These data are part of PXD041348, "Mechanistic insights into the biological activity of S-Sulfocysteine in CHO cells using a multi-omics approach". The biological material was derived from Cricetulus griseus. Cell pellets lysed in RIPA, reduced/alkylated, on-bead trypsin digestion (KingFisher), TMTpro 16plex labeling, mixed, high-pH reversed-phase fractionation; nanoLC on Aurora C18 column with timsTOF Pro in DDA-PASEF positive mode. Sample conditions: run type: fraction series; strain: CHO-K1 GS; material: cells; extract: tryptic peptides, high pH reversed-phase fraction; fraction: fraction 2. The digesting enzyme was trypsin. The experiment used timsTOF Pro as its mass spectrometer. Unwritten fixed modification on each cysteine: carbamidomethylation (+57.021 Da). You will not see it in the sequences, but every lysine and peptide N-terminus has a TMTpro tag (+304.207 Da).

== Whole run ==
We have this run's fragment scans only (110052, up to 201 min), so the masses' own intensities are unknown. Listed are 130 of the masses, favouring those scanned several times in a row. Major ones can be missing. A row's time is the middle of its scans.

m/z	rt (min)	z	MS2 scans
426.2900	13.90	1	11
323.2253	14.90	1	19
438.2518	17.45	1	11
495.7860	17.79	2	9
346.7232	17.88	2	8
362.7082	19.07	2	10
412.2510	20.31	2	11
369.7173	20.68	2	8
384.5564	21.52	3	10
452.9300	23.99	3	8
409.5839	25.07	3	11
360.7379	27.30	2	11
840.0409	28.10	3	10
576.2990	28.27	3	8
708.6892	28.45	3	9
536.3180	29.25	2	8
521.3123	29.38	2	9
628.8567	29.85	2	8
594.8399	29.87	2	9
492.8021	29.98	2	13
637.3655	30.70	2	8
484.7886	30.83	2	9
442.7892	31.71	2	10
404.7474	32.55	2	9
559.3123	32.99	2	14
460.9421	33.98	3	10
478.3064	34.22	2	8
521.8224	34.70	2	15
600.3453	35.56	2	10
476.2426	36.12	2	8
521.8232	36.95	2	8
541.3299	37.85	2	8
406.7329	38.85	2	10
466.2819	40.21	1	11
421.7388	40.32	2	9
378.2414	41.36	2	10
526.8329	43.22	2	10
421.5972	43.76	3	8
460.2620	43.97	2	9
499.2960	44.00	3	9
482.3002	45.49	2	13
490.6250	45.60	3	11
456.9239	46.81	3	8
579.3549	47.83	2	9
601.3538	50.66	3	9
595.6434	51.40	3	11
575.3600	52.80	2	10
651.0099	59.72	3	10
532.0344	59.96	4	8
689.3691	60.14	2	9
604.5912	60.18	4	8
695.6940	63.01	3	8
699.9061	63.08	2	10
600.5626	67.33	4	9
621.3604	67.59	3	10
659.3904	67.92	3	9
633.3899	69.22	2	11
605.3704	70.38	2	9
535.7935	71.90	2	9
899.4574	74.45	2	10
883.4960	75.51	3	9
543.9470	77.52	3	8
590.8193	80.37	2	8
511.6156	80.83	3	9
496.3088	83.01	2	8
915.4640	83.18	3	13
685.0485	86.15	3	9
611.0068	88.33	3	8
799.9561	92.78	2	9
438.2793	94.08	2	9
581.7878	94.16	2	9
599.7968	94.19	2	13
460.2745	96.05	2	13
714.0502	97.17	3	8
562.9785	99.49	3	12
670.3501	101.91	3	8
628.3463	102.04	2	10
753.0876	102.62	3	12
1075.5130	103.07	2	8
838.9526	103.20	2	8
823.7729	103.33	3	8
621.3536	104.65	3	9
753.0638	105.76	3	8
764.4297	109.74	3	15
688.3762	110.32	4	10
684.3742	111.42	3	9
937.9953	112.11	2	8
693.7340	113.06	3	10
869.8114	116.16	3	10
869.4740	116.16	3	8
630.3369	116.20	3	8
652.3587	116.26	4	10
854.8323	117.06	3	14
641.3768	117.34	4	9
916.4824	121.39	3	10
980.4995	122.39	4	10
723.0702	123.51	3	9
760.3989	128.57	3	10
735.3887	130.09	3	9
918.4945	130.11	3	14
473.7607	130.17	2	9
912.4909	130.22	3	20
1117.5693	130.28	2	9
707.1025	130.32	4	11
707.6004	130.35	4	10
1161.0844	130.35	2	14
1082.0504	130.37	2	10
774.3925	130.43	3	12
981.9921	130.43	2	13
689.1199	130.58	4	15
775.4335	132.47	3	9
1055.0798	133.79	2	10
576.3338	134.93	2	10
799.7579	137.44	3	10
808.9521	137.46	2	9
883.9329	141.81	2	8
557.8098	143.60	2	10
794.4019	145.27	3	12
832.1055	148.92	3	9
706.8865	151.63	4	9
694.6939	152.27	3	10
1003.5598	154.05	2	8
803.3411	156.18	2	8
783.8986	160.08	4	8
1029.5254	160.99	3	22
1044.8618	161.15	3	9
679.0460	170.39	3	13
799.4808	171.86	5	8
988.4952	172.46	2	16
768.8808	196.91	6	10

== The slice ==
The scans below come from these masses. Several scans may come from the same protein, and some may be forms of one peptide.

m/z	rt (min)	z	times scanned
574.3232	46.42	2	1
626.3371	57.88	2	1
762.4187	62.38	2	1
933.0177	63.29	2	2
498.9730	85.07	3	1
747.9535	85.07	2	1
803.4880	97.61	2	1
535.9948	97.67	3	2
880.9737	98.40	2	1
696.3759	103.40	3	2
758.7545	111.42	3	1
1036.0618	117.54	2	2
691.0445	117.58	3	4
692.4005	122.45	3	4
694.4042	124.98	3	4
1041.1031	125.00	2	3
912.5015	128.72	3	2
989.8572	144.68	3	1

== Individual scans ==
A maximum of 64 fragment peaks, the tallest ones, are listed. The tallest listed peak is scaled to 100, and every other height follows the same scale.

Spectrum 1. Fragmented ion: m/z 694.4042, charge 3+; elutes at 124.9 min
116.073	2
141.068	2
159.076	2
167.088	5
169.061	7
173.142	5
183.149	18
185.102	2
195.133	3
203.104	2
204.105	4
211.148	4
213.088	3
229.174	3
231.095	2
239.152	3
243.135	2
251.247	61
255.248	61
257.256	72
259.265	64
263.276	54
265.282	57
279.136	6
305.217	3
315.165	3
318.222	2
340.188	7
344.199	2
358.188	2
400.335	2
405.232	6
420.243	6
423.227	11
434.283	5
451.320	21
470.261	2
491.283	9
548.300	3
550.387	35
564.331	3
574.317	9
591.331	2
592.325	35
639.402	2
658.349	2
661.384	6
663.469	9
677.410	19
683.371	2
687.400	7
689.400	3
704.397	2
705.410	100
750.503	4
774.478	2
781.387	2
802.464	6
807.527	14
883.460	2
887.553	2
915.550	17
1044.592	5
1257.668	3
Candidates:
- DATLPLETEGSLVK (99%)
Peak assignments: 705.410: b4, 550.387: y2, 592.325: b3, 451.320: y1, 915.550: b6, 807.527: y5, 491.283: b2, 574.317: b3-H2O, 663.469: y3, 340.188: int PLE, 687.400: b4-H2O, 420.243: b1, 802.464: b5, 1044.592: b7, 750.503: y4, 305.217: cleaved tag, 564.331: a3, 887.553: a6

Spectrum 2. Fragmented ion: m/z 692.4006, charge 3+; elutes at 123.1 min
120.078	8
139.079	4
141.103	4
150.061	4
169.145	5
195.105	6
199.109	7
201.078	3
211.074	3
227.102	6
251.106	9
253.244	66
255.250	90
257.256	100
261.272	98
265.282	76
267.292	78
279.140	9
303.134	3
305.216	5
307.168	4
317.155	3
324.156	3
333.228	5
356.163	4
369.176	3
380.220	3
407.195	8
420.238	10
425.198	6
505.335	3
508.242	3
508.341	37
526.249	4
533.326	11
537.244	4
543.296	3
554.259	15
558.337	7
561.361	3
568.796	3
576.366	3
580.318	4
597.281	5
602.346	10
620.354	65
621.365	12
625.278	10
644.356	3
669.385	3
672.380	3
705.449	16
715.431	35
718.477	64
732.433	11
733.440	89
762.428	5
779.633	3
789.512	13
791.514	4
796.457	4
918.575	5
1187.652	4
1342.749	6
Candidates:
- DISLPPETEAPLGK (99%)
Peak assignments: 733.440: b4, 620.354: b3, 718.477: y4, 508.341: y2, 715.431: b4-H2O, 705.449: a4, 789.512: y5, 533.326: b2, 420.238: b1, 625.278: int PPETEA, 602.346: b3-H2O, 1342.749: y10, 305.216: cleaved tag, 324.156: int PPE, 505.335: a2

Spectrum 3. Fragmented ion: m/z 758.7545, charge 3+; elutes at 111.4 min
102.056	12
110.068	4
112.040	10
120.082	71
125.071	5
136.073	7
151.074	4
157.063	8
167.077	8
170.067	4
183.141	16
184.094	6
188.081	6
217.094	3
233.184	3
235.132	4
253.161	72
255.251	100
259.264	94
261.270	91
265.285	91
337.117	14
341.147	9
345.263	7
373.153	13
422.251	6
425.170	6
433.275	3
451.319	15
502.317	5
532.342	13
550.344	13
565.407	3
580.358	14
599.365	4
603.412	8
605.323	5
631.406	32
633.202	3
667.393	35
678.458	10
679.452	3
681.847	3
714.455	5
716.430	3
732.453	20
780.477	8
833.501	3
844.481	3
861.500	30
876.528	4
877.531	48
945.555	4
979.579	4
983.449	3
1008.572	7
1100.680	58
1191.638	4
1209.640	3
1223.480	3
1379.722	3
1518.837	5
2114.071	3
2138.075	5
Candidates:
- QVVTEFNSSTPLSEK (99%)
Peak assignments: 120.082: Imm-F, 877.531: y5, 667.393: y3, 631.406: b3, 861.500: b5, 732.453: b4, 451.319: y1, 580.358: y2, 532.342: b2, 102.056: Imm-E, 780.477: y4, 603.412: a3, 1008.572: b6, 714.455: b4-H2O, 1191.638: b8-H2O, 833.501: a5, 433.275: b1, 1209.640: b8, 1379.722: b10-H2O, 844.481: b5-NH3

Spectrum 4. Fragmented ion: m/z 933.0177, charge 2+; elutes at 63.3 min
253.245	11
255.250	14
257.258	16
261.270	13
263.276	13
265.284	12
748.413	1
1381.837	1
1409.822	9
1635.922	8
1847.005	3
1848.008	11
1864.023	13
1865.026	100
Candidates:
- TEAAATAGKPEPN (85%)
Peak assignments: 1865.026: prec, 1409.822: b9, 1635.922: b11, 1381.837: a9, 748.413: b5

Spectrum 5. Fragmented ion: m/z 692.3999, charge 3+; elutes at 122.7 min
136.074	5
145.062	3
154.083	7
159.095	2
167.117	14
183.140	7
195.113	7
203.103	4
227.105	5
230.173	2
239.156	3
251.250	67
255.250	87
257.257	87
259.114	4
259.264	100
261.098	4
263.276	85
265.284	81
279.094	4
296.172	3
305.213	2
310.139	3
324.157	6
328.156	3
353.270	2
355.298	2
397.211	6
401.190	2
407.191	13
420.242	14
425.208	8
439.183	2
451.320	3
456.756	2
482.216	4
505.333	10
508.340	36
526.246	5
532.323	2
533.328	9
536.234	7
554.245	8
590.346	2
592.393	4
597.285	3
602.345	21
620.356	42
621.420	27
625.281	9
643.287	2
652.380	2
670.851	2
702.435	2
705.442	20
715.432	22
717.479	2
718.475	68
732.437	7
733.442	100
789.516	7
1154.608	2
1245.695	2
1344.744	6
The same precursor as scan 2 and at about the same time. The peaks in common include that scan's b1, b2, b3, b4, y2, y4 and y5.
Candidates:
- DISLPPETEAPLGK (99%)
Peak assignments: 733.442: b4, 718.475: y4, 620.356: b3, 508.340: y2, 621.420: y3, 715.432: b4-H2O, 602.345: b3-H2O, 705.442: a4, 420.242: b1, 505.333: a2, 625.281: int PPETEA, 533.328: b2, 554.245: int PPETE, 789.516: y5, 324.157: int PPE, 451.320: y1, 305.213: cleaved tag, 1245.695: y9

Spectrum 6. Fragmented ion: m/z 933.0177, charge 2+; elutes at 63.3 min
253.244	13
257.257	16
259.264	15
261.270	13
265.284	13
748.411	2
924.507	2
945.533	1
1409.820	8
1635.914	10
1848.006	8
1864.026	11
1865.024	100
The same precursor as scan 4 and at about the same time. Shared peaks include scan 4's b5, b9 and b11.
Candidates:
- TEAAATAGKPEPN (90%)
Peak assignments: 1865.024: prec, 1635.914: b11, 1409.820: b9, 924.507: prec-NH3++, 748.411: b5, 945.533: y6

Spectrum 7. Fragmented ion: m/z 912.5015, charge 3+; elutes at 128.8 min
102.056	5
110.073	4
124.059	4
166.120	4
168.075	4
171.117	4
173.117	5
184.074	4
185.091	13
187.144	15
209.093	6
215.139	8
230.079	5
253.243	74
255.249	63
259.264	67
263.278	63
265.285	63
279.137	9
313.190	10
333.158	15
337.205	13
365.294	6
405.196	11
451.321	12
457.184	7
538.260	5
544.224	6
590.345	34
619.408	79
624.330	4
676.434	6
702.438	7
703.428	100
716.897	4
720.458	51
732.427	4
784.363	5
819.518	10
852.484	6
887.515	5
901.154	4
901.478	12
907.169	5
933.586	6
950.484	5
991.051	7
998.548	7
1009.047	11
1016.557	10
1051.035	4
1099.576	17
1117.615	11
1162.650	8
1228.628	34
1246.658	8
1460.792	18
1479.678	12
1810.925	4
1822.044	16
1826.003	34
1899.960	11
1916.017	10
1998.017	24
Candidates:
- DAVLPSETELTLDNNVTPAK (99%)
Peak assignments: 703.428: b4, 619.408: y3, 720.458: y4, 590.345: b3, 1228.628: b9-H2O, 1998.017: b16-H2O, 1460.792: b11, 1099.576: b8-H2O, 187.144: int LT-CO, 185.091: int PS, 451.321: y1, 1899.960: b15-NH3, 1117.615: b8, 819.518: y5, 1016.557: b7, 215.139: int LT, 1162.650: y8, 1246.658: b9, 702.438: y4-H2O, 998.548: b7-H2O, 933.586: y6, 544.224: int PSETE, 230.079: int DN, 887.515: b6, 102.056: Imm-E

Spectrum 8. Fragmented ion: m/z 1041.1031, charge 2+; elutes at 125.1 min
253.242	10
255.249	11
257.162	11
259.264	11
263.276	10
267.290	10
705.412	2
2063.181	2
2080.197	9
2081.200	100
Candidates:
- DATLPLETEGSLVK (60%)
Peak assignments: 2081.200: prec, 705.412: b4

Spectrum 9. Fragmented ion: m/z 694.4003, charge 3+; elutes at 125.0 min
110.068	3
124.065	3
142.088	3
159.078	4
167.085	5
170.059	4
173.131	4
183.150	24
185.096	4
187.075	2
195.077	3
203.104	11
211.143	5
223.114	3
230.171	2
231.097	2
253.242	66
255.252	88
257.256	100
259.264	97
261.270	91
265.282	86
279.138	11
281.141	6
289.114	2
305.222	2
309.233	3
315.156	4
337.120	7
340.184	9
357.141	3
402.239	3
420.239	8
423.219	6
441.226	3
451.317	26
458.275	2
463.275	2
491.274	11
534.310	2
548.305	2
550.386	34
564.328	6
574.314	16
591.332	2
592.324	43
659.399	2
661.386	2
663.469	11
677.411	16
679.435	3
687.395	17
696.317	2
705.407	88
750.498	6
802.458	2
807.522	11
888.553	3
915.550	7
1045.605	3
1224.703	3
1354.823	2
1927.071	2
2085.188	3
Same precursor as scan 1 and at about the same time. Shared peaks include that scan's b4, b5, b6, y1, y2, y3, y4 and y5.
Candidates:
- DATLPLETEGSLVK (99%)
Peak assignments: 705.407: b4, 592.324: b3, 550.386: y2, 451.317: y1, 687.395: b4-H2O, 574.314: b3-H2O, 677.411: a4, 663.469: y3, 491.274: b2, 807.522: y5, 340.184: int PLE, 420.239: b1, 915.550: b6, 750.498: y4, 564.328: a3, 802.458: b5

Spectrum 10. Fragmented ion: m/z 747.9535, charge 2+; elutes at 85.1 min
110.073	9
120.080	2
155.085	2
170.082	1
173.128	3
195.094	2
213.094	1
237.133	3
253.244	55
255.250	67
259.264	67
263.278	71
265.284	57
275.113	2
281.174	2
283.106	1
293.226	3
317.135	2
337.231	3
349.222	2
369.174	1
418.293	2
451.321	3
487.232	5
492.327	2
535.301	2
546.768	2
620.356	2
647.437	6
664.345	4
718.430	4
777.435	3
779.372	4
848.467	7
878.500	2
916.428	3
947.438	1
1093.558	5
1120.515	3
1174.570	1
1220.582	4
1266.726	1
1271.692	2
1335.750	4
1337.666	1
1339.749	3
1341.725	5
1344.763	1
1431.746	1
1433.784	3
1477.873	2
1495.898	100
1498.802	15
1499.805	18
Candidates:
- ETELAPVK (90%)
Peak assignments: 848.467: b5, 647.437: y3, 664.345: b3, 451.321: y1, 777.435: b4, 535.301: b2

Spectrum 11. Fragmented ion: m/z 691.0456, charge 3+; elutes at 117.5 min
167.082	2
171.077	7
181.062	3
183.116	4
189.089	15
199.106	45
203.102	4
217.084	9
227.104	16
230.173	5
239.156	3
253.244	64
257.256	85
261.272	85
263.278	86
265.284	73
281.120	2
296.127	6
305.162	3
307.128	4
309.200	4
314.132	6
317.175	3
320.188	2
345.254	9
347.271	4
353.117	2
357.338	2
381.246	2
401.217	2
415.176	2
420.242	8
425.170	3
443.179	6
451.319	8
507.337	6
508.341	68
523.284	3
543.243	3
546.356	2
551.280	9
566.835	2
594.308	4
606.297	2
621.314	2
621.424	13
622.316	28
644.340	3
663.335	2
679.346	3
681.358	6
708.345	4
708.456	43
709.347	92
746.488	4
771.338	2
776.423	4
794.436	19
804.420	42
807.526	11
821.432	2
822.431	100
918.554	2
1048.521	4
Candidates:
- DMASLPESEVSLGK (99%)
Peak assignments: 822.431: b5, 709.347: b4, 508.341: y2, 199.106: int PE-CO, 708.456: y4, 804.420: b5-H2O, 622.316: b3, 794.436: a5, 227.104: int PE, 621.424: y3, 807.526: y5, 551.280: b2, 420.242: b1, 451.319: y1, 314.132: int PES, 443.179: int PESE, 681.358: a4, 1048.521: b7, 523.284: a2, 918.554: y6-H2O

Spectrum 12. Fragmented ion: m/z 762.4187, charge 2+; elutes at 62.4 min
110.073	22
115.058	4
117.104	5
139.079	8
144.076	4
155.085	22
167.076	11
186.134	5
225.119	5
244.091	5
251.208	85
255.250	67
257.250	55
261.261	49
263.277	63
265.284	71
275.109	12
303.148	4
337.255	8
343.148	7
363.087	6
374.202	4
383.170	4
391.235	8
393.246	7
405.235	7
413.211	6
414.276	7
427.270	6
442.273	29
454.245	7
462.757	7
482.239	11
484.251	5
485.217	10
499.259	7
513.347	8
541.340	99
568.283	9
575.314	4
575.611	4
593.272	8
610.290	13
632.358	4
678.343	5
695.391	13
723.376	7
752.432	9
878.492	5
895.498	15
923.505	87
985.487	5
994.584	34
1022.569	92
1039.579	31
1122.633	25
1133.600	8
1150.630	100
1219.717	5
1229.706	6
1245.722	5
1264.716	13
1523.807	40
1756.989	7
Candidates:
- HVPGGGNVQIQN (99%)
Peak assignments: 1150.630: b9, 541.340: b2, 1022.569: b8, 923.505: b7, 442.273: b1, 1122.633: a9, 110.073: Imm-H, 482.239: int PGGGNV, 752.432: b5, 1133.600: b9-NH3, 513.347: a2, 405.235: b6++, 414.276: a1, 484.251: y4-H2O, 244.091: y2-NH3, 632.358: b10++, 374.202: y3, 383.170: int PGGGN

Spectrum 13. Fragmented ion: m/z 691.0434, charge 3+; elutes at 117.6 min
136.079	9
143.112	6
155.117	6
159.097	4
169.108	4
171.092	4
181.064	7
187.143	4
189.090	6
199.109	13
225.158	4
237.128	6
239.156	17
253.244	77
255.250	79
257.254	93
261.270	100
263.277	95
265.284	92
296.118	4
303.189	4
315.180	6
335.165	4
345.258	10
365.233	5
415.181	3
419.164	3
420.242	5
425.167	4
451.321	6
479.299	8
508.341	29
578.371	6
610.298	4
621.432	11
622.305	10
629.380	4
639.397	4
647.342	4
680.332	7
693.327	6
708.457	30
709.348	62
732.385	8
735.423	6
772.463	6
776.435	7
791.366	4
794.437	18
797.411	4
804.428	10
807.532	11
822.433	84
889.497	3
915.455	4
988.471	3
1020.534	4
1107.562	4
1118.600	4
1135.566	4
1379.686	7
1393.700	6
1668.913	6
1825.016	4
Same precursor as scan 11 and at about the same time. Shared peaks include that scan's b1, b4, b5, y1, y2, y3, y4 and y5.
Candidates:
- DMASLPESEVSLGK (99%)
Peak assignments: 822.433: b5, 709.348: b4, 708.457: y4, 508.341: y2, 794.437: a5, 807.532: y5, 621.432: y3, 804.428: b5-H2O, 451.321: y1, 420.242: b1, 1107.562: a8, 1135.566: b8

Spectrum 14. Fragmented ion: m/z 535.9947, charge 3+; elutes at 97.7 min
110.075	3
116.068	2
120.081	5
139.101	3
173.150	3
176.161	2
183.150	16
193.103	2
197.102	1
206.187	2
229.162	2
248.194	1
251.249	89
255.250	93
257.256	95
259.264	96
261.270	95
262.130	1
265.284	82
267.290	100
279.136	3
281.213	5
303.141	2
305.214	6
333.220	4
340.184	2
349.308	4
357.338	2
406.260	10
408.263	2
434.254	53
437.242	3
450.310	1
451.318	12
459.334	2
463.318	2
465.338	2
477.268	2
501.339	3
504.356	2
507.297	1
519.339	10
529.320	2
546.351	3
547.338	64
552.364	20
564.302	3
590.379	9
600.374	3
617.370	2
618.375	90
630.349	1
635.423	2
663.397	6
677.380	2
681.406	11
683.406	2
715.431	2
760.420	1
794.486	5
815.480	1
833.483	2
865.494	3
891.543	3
Candidates:
- EIAPPIETK (99%)
Peak assignments: 618.375: b3, 547.338: b2, 434.254: b1, 552.364: y2, 451.318: y1, 681.406: y3, 519.339: a2, 406.260: a1, 590.379: a3, 663.397: y3-H2O, 305.214: cleaved tag, 794.486: y4, 891.543: y5, 715.431: b4, 340.184: int PIE

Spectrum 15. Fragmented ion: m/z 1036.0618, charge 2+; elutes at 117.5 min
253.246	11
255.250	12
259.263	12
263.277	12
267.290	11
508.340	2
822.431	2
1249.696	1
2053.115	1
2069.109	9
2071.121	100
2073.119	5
Candidates:
- DMASLPESEVSLGK (60%)
Peak assignments: 2071.121: prec, 822.431: b5, 508.340: y2, 1249.696: y9

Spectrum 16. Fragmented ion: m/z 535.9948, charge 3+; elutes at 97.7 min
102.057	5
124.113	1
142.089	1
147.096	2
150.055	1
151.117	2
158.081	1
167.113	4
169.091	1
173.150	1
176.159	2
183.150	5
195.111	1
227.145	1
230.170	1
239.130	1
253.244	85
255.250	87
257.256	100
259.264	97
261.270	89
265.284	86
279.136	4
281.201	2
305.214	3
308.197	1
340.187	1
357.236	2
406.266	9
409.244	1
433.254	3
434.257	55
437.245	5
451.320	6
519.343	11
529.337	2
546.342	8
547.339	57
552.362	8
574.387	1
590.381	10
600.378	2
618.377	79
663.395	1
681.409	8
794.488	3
Same precursor as scan 14 and at about the same time. Shared peaks include that scan's b1, b2, b3, y1, y2, y3 and y4.
Candidates:
- EIAPPIETK (99%)
Peak assignments: 618.377: b3, 547.339: b2, 434.257: b1, 519.343: a2, 590.381: a3, 406.266: a1, 552.362: y2, 681.409: y3, 451.320: y1, 305.214: cleaved tag, 794.488: y4, 529.337: b2-H2O, 340.187: int PIE, 308.197: int PPI, 663.395: y3-H2O

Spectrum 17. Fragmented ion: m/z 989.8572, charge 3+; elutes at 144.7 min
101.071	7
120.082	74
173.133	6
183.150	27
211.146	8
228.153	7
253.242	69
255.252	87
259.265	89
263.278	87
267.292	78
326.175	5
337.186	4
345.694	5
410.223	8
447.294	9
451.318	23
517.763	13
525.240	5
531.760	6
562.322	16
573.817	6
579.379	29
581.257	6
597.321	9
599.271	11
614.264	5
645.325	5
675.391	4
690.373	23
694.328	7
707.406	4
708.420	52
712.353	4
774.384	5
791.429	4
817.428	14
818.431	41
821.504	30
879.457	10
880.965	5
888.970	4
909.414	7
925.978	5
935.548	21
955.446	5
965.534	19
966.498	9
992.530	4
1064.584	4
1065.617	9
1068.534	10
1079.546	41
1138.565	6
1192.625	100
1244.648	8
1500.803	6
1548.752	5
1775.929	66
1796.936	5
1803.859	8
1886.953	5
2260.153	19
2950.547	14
Candidates:
- AADQQFNLPIDEGSLENLEQK (99%)
Peak assignments: 1192.625: b8, 120.082: Imm-F, 1775.929: y13, 708.420: y3, 818.431: b5, 1079.546: b7, 821.504: y4, 579.379: y2, 183.150: int LP-CO, 690.373: b4, 451.318: y1, 935.548: y5, 2260.153: b18, 562.322: b3, 879.457: y13-H2O++, 447.294: b2, 211.146: int LP, 101.071: Imm-Q, 1548.752: y11-NH3, 1886.953: b15-NH3, 1064.584: y6

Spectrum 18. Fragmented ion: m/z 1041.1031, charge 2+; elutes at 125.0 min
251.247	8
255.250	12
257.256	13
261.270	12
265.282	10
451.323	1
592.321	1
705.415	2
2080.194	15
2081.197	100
Same neutral mass as scan 1, at another charge and at about the same time. The peaks in common include scan 1's b3, b4 and y1.
Candidates:
- DATLPLETEGSLVK (60%)
Peak assignments: 2081.197: prec, 705.415: b4, 451.323: y1, 592.321: b3

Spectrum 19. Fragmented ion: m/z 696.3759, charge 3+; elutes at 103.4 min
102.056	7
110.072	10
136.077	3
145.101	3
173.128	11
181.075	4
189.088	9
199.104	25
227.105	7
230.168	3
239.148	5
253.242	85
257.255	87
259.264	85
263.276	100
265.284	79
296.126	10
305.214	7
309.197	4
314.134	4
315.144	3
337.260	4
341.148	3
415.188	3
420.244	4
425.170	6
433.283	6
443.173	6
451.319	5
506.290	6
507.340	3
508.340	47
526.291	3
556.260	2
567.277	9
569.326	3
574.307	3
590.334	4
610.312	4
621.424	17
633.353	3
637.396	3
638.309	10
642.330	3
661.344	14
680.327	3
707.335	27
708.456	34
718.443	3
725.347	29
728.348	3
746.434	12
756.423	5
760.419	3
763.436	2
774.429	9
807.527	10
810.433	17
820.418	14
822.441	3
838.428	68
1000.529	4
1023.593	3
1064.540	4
Compared with scan 11, the neutral mass is about 15.99 Da heavier. Recurring here: that scan's b1, y1, y2, y3, y4 and y5. Shifted by that mass: that scan's b2 to 567.277, b3 to 638.309, b4 to 725.347, b5 to 838.428.
Candidates:
- DM(+15.99)ASLPESEVSLGK (99%)
Peak assignments: 838.428: b5, 508.340: y2, 708.456: y4, 725.347: b4, 707.335: b4-H2O, 621.424: y3, 810.433: a5, 820.418: b5-H2O, 661.344: b4-CH4SO, 296.126: int PES-H2O, 807.527: y5, 638.309: b3, 567.277: b2, 774.429: b5-CH4SO, 305.214: cleaved tag, 102.056: Imm-E, 443.173: int PESE, 451.319: y1, 1000.529: b7-CH4SO, 610.312: a3, 1064.540: b7, 314.134: int PES, 420.244: b1, 1023.593: y7

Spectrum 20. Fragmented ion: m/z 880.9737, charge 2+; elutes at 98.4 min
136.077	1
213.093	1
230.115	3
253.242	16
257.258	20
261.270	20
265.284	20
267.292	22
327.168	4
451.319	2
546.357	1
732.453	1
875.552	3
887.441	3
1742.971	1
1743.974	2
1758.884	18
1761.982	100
Candidates:
- AAVSVTGNDITTPPN (90%)
Peak assignments: 327.168: y3, 230.115: y2, 546.357: b3, 732.453: b5

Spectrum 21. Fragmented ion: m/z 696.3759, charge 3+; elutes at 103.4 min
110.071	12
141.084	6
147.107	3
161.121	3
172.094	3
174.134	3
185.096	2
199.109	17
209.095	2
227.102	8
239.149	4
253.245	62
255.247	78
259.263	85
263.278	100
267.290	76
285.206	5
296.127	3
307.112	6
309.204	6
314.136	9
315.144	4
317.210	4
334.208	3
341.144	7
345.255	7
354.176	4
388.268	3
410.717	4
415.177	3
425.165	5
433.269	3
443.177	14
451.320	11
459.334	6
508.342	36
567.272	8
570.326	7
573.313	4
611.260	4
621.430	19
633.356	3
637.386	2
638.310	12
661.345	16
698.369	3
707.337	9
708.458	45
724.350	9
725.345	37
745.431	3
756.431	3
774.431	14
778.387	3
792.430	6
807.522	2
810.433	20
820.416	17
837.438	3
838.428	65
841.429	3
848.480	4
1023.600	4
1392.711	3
The same precursor as scan 19 and at about the same time. Shared peaks include scan 19's b4, b5, y1, y2, y3, y4, y5 and y7.
Candidates:
- DM(+15.99)ASLPESEVSLGK (99%)
Peak assignments: 838.428: b5, 708.458: y4, 725.345: b4, 508.342: y2, 810.433: a5, 621.430: y3, 820.416: b5-H2O, 661.345: b4-CH4SO, 774.431: b5-CH4SO, 443.177: int PESE, 638.310: b3, 451.320: y1, 707.337: b4-H2O, 314.136: int PES, 567.272: b2, 1023.600: y7, 807.522: y5

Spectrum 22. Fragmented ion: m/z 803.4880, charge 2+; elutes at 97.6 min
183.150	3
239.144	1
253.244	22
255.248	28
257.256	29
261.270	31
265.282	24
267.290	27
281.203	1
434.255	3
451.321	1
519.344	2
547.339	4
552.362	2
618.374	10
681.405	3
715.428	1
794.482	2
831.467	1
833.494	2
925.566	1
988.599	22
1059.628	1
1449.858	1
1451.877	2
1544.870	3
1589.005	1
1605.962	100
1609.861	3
The same neutral mass as scan 14, at another charge and at about the same time. Recurring here: that scan's b1, b2, b3, b4, y1, y2, y3 and y4.
Candidates:
- EIAPPIETK (99%)
Peak assignments: 1605.962: prec, 988.599: y6, 618.374: b3, 547.339: b2, 434.255: b1, 681.405: y3, 794.482: y4, 552.362: y2, 519.344: a2, 715.428: b4, 451.321: y1, 1059.628: y7, 925.566: b6

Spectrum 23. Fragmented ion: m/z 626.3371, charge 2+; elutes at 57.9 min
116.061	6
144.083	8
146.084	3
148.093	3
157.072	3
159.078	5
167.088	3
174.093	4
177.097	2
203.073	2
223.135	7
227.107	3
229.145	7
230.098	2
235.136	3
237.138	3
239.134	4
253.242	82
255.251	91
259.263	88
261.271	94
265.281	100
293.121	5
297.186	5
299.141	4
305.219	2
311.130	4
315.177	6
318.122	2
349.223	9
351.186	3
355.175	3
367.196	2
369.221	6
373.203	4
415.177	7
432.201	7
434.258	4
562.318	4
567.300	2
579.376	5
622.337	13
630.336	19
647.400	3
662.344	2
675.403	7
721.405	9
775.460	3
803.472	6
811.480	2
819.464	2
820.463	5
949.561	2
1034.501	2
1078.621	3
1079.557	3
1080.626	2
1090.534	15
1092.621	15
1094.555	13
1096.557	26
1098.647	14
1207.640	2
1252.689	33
Candidates:
- TTDVVPCR (85%)
Peak assignments: 630.336: y5, 622.337: b3, 721.405: b4, 432.201: y3, 415.177: y3-NH3, 820.463: b5, 318.122: y2-NH3

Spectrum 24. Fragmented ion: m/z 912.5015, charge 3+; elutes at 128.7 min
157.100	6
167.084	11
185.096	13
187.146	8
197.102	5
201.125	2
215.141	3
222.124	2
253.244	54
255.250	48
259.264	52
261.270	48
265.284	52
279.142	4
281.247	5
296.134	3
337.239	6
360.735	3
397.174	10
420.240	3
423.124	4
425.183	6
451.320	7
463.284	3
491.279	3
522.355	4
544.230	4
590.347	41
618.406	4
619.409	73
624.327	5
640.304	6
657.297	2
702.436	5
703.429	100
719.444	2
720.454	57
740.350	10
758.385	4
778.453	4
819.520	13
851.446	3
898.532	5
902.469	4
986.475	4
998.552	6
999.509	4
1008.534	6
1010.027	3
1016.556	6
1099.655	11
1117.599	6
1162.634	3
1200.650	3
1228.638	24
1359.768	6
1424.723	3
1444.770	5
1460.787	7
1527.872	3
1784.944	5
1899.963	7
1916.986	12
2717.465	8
Same precursor as scan 7 and at about the same time. Shared peaks include scan 7's b7, b8, b11, y1, y3, y4, y5 and y8.
Candidates:
- DAVLPSETELTLDNNVTPAK (99%)
Peak assignments: 703.429: b4, 619.409: y3, 720.454: y4, 590.347: b3, 1228.638: b9-H2O, 819.520: y5, 1916.986: b15, 1460.787: b11, 1899.963: b15-NH3, 451.320: y1, 1117.599: b8, 998.552: b7-H2O, 1008.534: y16-NH3++, 1016.556: b7, 1784.944: b14-H2O, 702.436: y4-H2O, 522.355: y2, 463.284: a2, 491.279: b2, 420.240: b1, 1162.634: y8, 360.735: y4++, 201.125: int VT

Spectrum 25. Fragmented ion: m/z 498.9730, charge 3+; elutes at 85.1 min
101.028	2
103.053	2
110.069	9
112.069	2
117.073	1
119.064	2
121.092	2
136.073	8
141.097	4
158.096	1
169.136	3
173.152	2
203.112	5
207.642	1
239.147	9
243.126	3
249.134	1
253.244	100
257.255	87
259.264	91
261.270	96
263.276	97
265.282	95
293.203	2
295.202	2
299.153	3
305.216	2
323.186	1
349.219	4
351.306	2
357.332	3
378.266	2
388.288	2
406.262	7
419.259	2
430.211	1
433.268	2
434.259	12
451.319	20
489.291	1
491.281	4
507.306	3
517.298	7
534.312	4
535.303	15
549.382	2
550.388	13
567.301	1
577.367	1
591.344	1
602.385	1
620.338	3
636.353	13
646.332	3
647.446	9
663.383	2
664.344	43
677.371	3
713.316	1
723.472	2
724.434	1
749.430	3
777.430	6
The same neutral mass as scan 10, in a different charge state and at about the same time. The peaks in common include scan 10's b2, b3, b4, y1 and y3.
Candidates:
- ETELAPVK (99%)
Peak assignments: 664.344: b3, 451.319: y1, 535.303: b2, 550.388: y2, 636.353: a3, 434.259: b1, 647.446: y3, 406.262: a1, 517.298: b2-H2O, 777.430: b4, 507.306: a2, 749.430: a4, 646.332: b3-H2O, 305.216: cleaved tag

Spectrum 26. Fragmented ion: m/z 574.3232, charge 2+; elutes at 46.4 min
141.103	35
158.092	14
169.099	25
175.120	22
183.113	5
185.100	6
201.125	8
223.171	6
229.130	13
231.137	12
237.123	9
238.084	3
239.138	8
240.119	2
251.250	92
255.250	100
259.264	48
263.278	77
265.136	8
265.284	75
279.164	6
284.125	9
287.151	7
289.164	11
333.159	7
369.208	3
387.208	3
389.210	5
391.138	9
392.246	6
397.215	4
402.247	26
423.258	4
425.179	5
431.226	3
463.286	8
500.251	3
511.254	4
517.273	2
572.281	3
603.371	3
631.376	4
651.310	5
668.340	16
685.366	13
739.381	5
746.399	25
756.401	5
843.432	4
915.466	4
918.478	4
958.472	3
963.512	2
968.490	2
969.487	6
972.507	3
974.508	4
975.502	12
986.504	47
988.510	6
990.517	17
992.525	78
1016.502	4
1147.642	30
Candidates:
- SAPADLNR (99%)
Peak assignments: 1147.642: prec, 402.247: y3, 746.399: b5, 175.120: y1, 668.340: y6-NH3, 158.092: y1-NH3, 685.366: y6, 289.164: y2, 463.286: b2, 392.246: b1, 756.401: y7, 739.381: y7-NH3, 631.376: b4, 500.251: y4-NH3, 517.273: y4

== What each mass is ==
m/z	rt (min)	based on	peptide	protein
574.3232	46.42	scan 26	SAPADLNR	Map4
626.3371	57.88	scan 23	TTDVVPCR	Map4
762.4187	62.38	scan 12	HVPGGGNVQIQN	Map4
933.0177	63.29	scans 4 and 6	TEAAATAGKPEPN	Map4
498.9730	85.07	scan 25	ETELAPVK	Map4
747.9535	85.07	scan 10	ETELAPVK	Map4
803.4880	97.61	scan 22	EIAPPIETK	Map4
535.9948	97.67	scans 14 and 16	EIAPPIETK	Map4
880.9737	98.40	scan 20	AAVSVTGNDITTPPN	Map4
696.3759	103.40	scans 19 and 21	DM(+15.99)ASLPESEVSLGK	Map4
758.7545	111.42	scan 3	QVVTEFNSSTPLSEK	Map4
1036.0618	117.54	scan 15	DMASLPESEVSLGK (uncertain)	Map4, if the peptide is right
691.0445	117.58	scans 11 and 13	DMASLPESEVSLGK	Map4
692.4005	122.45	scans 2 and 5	DISLPPETEAPLGK	Map4
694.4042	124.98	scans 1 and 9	DATLPLETEGSLVK	Map4
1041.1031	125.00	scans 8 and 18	DATLPLETEGSLVK (uncertain)	Map4, if the peptide is right
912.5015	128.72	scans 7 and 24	DAVLPSETELTLDNNVTPAK	Map4
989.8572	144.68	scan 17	AADQQFNLPIDEGSLENLEQK	Map4

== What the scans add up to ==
- Scans 1, 2, 3, 4, 5, 6, 7, 9, 10, 11, 12, 13, 14, 16, 17, 19, 20, 21, 22, 23, 24, 25 and 26: 13 peptides of Microtubule-associated protein (Map4, A0A8C2LVF8). These scans cover residues 249-256, 377-384, 421-434, 449-457, 463-476, 485-499, 506-539, 595-615, 637-651, 814-821, 921-933 and 977-988 of its 1112 residues. Scans 8, 15 and 18 may belong here too.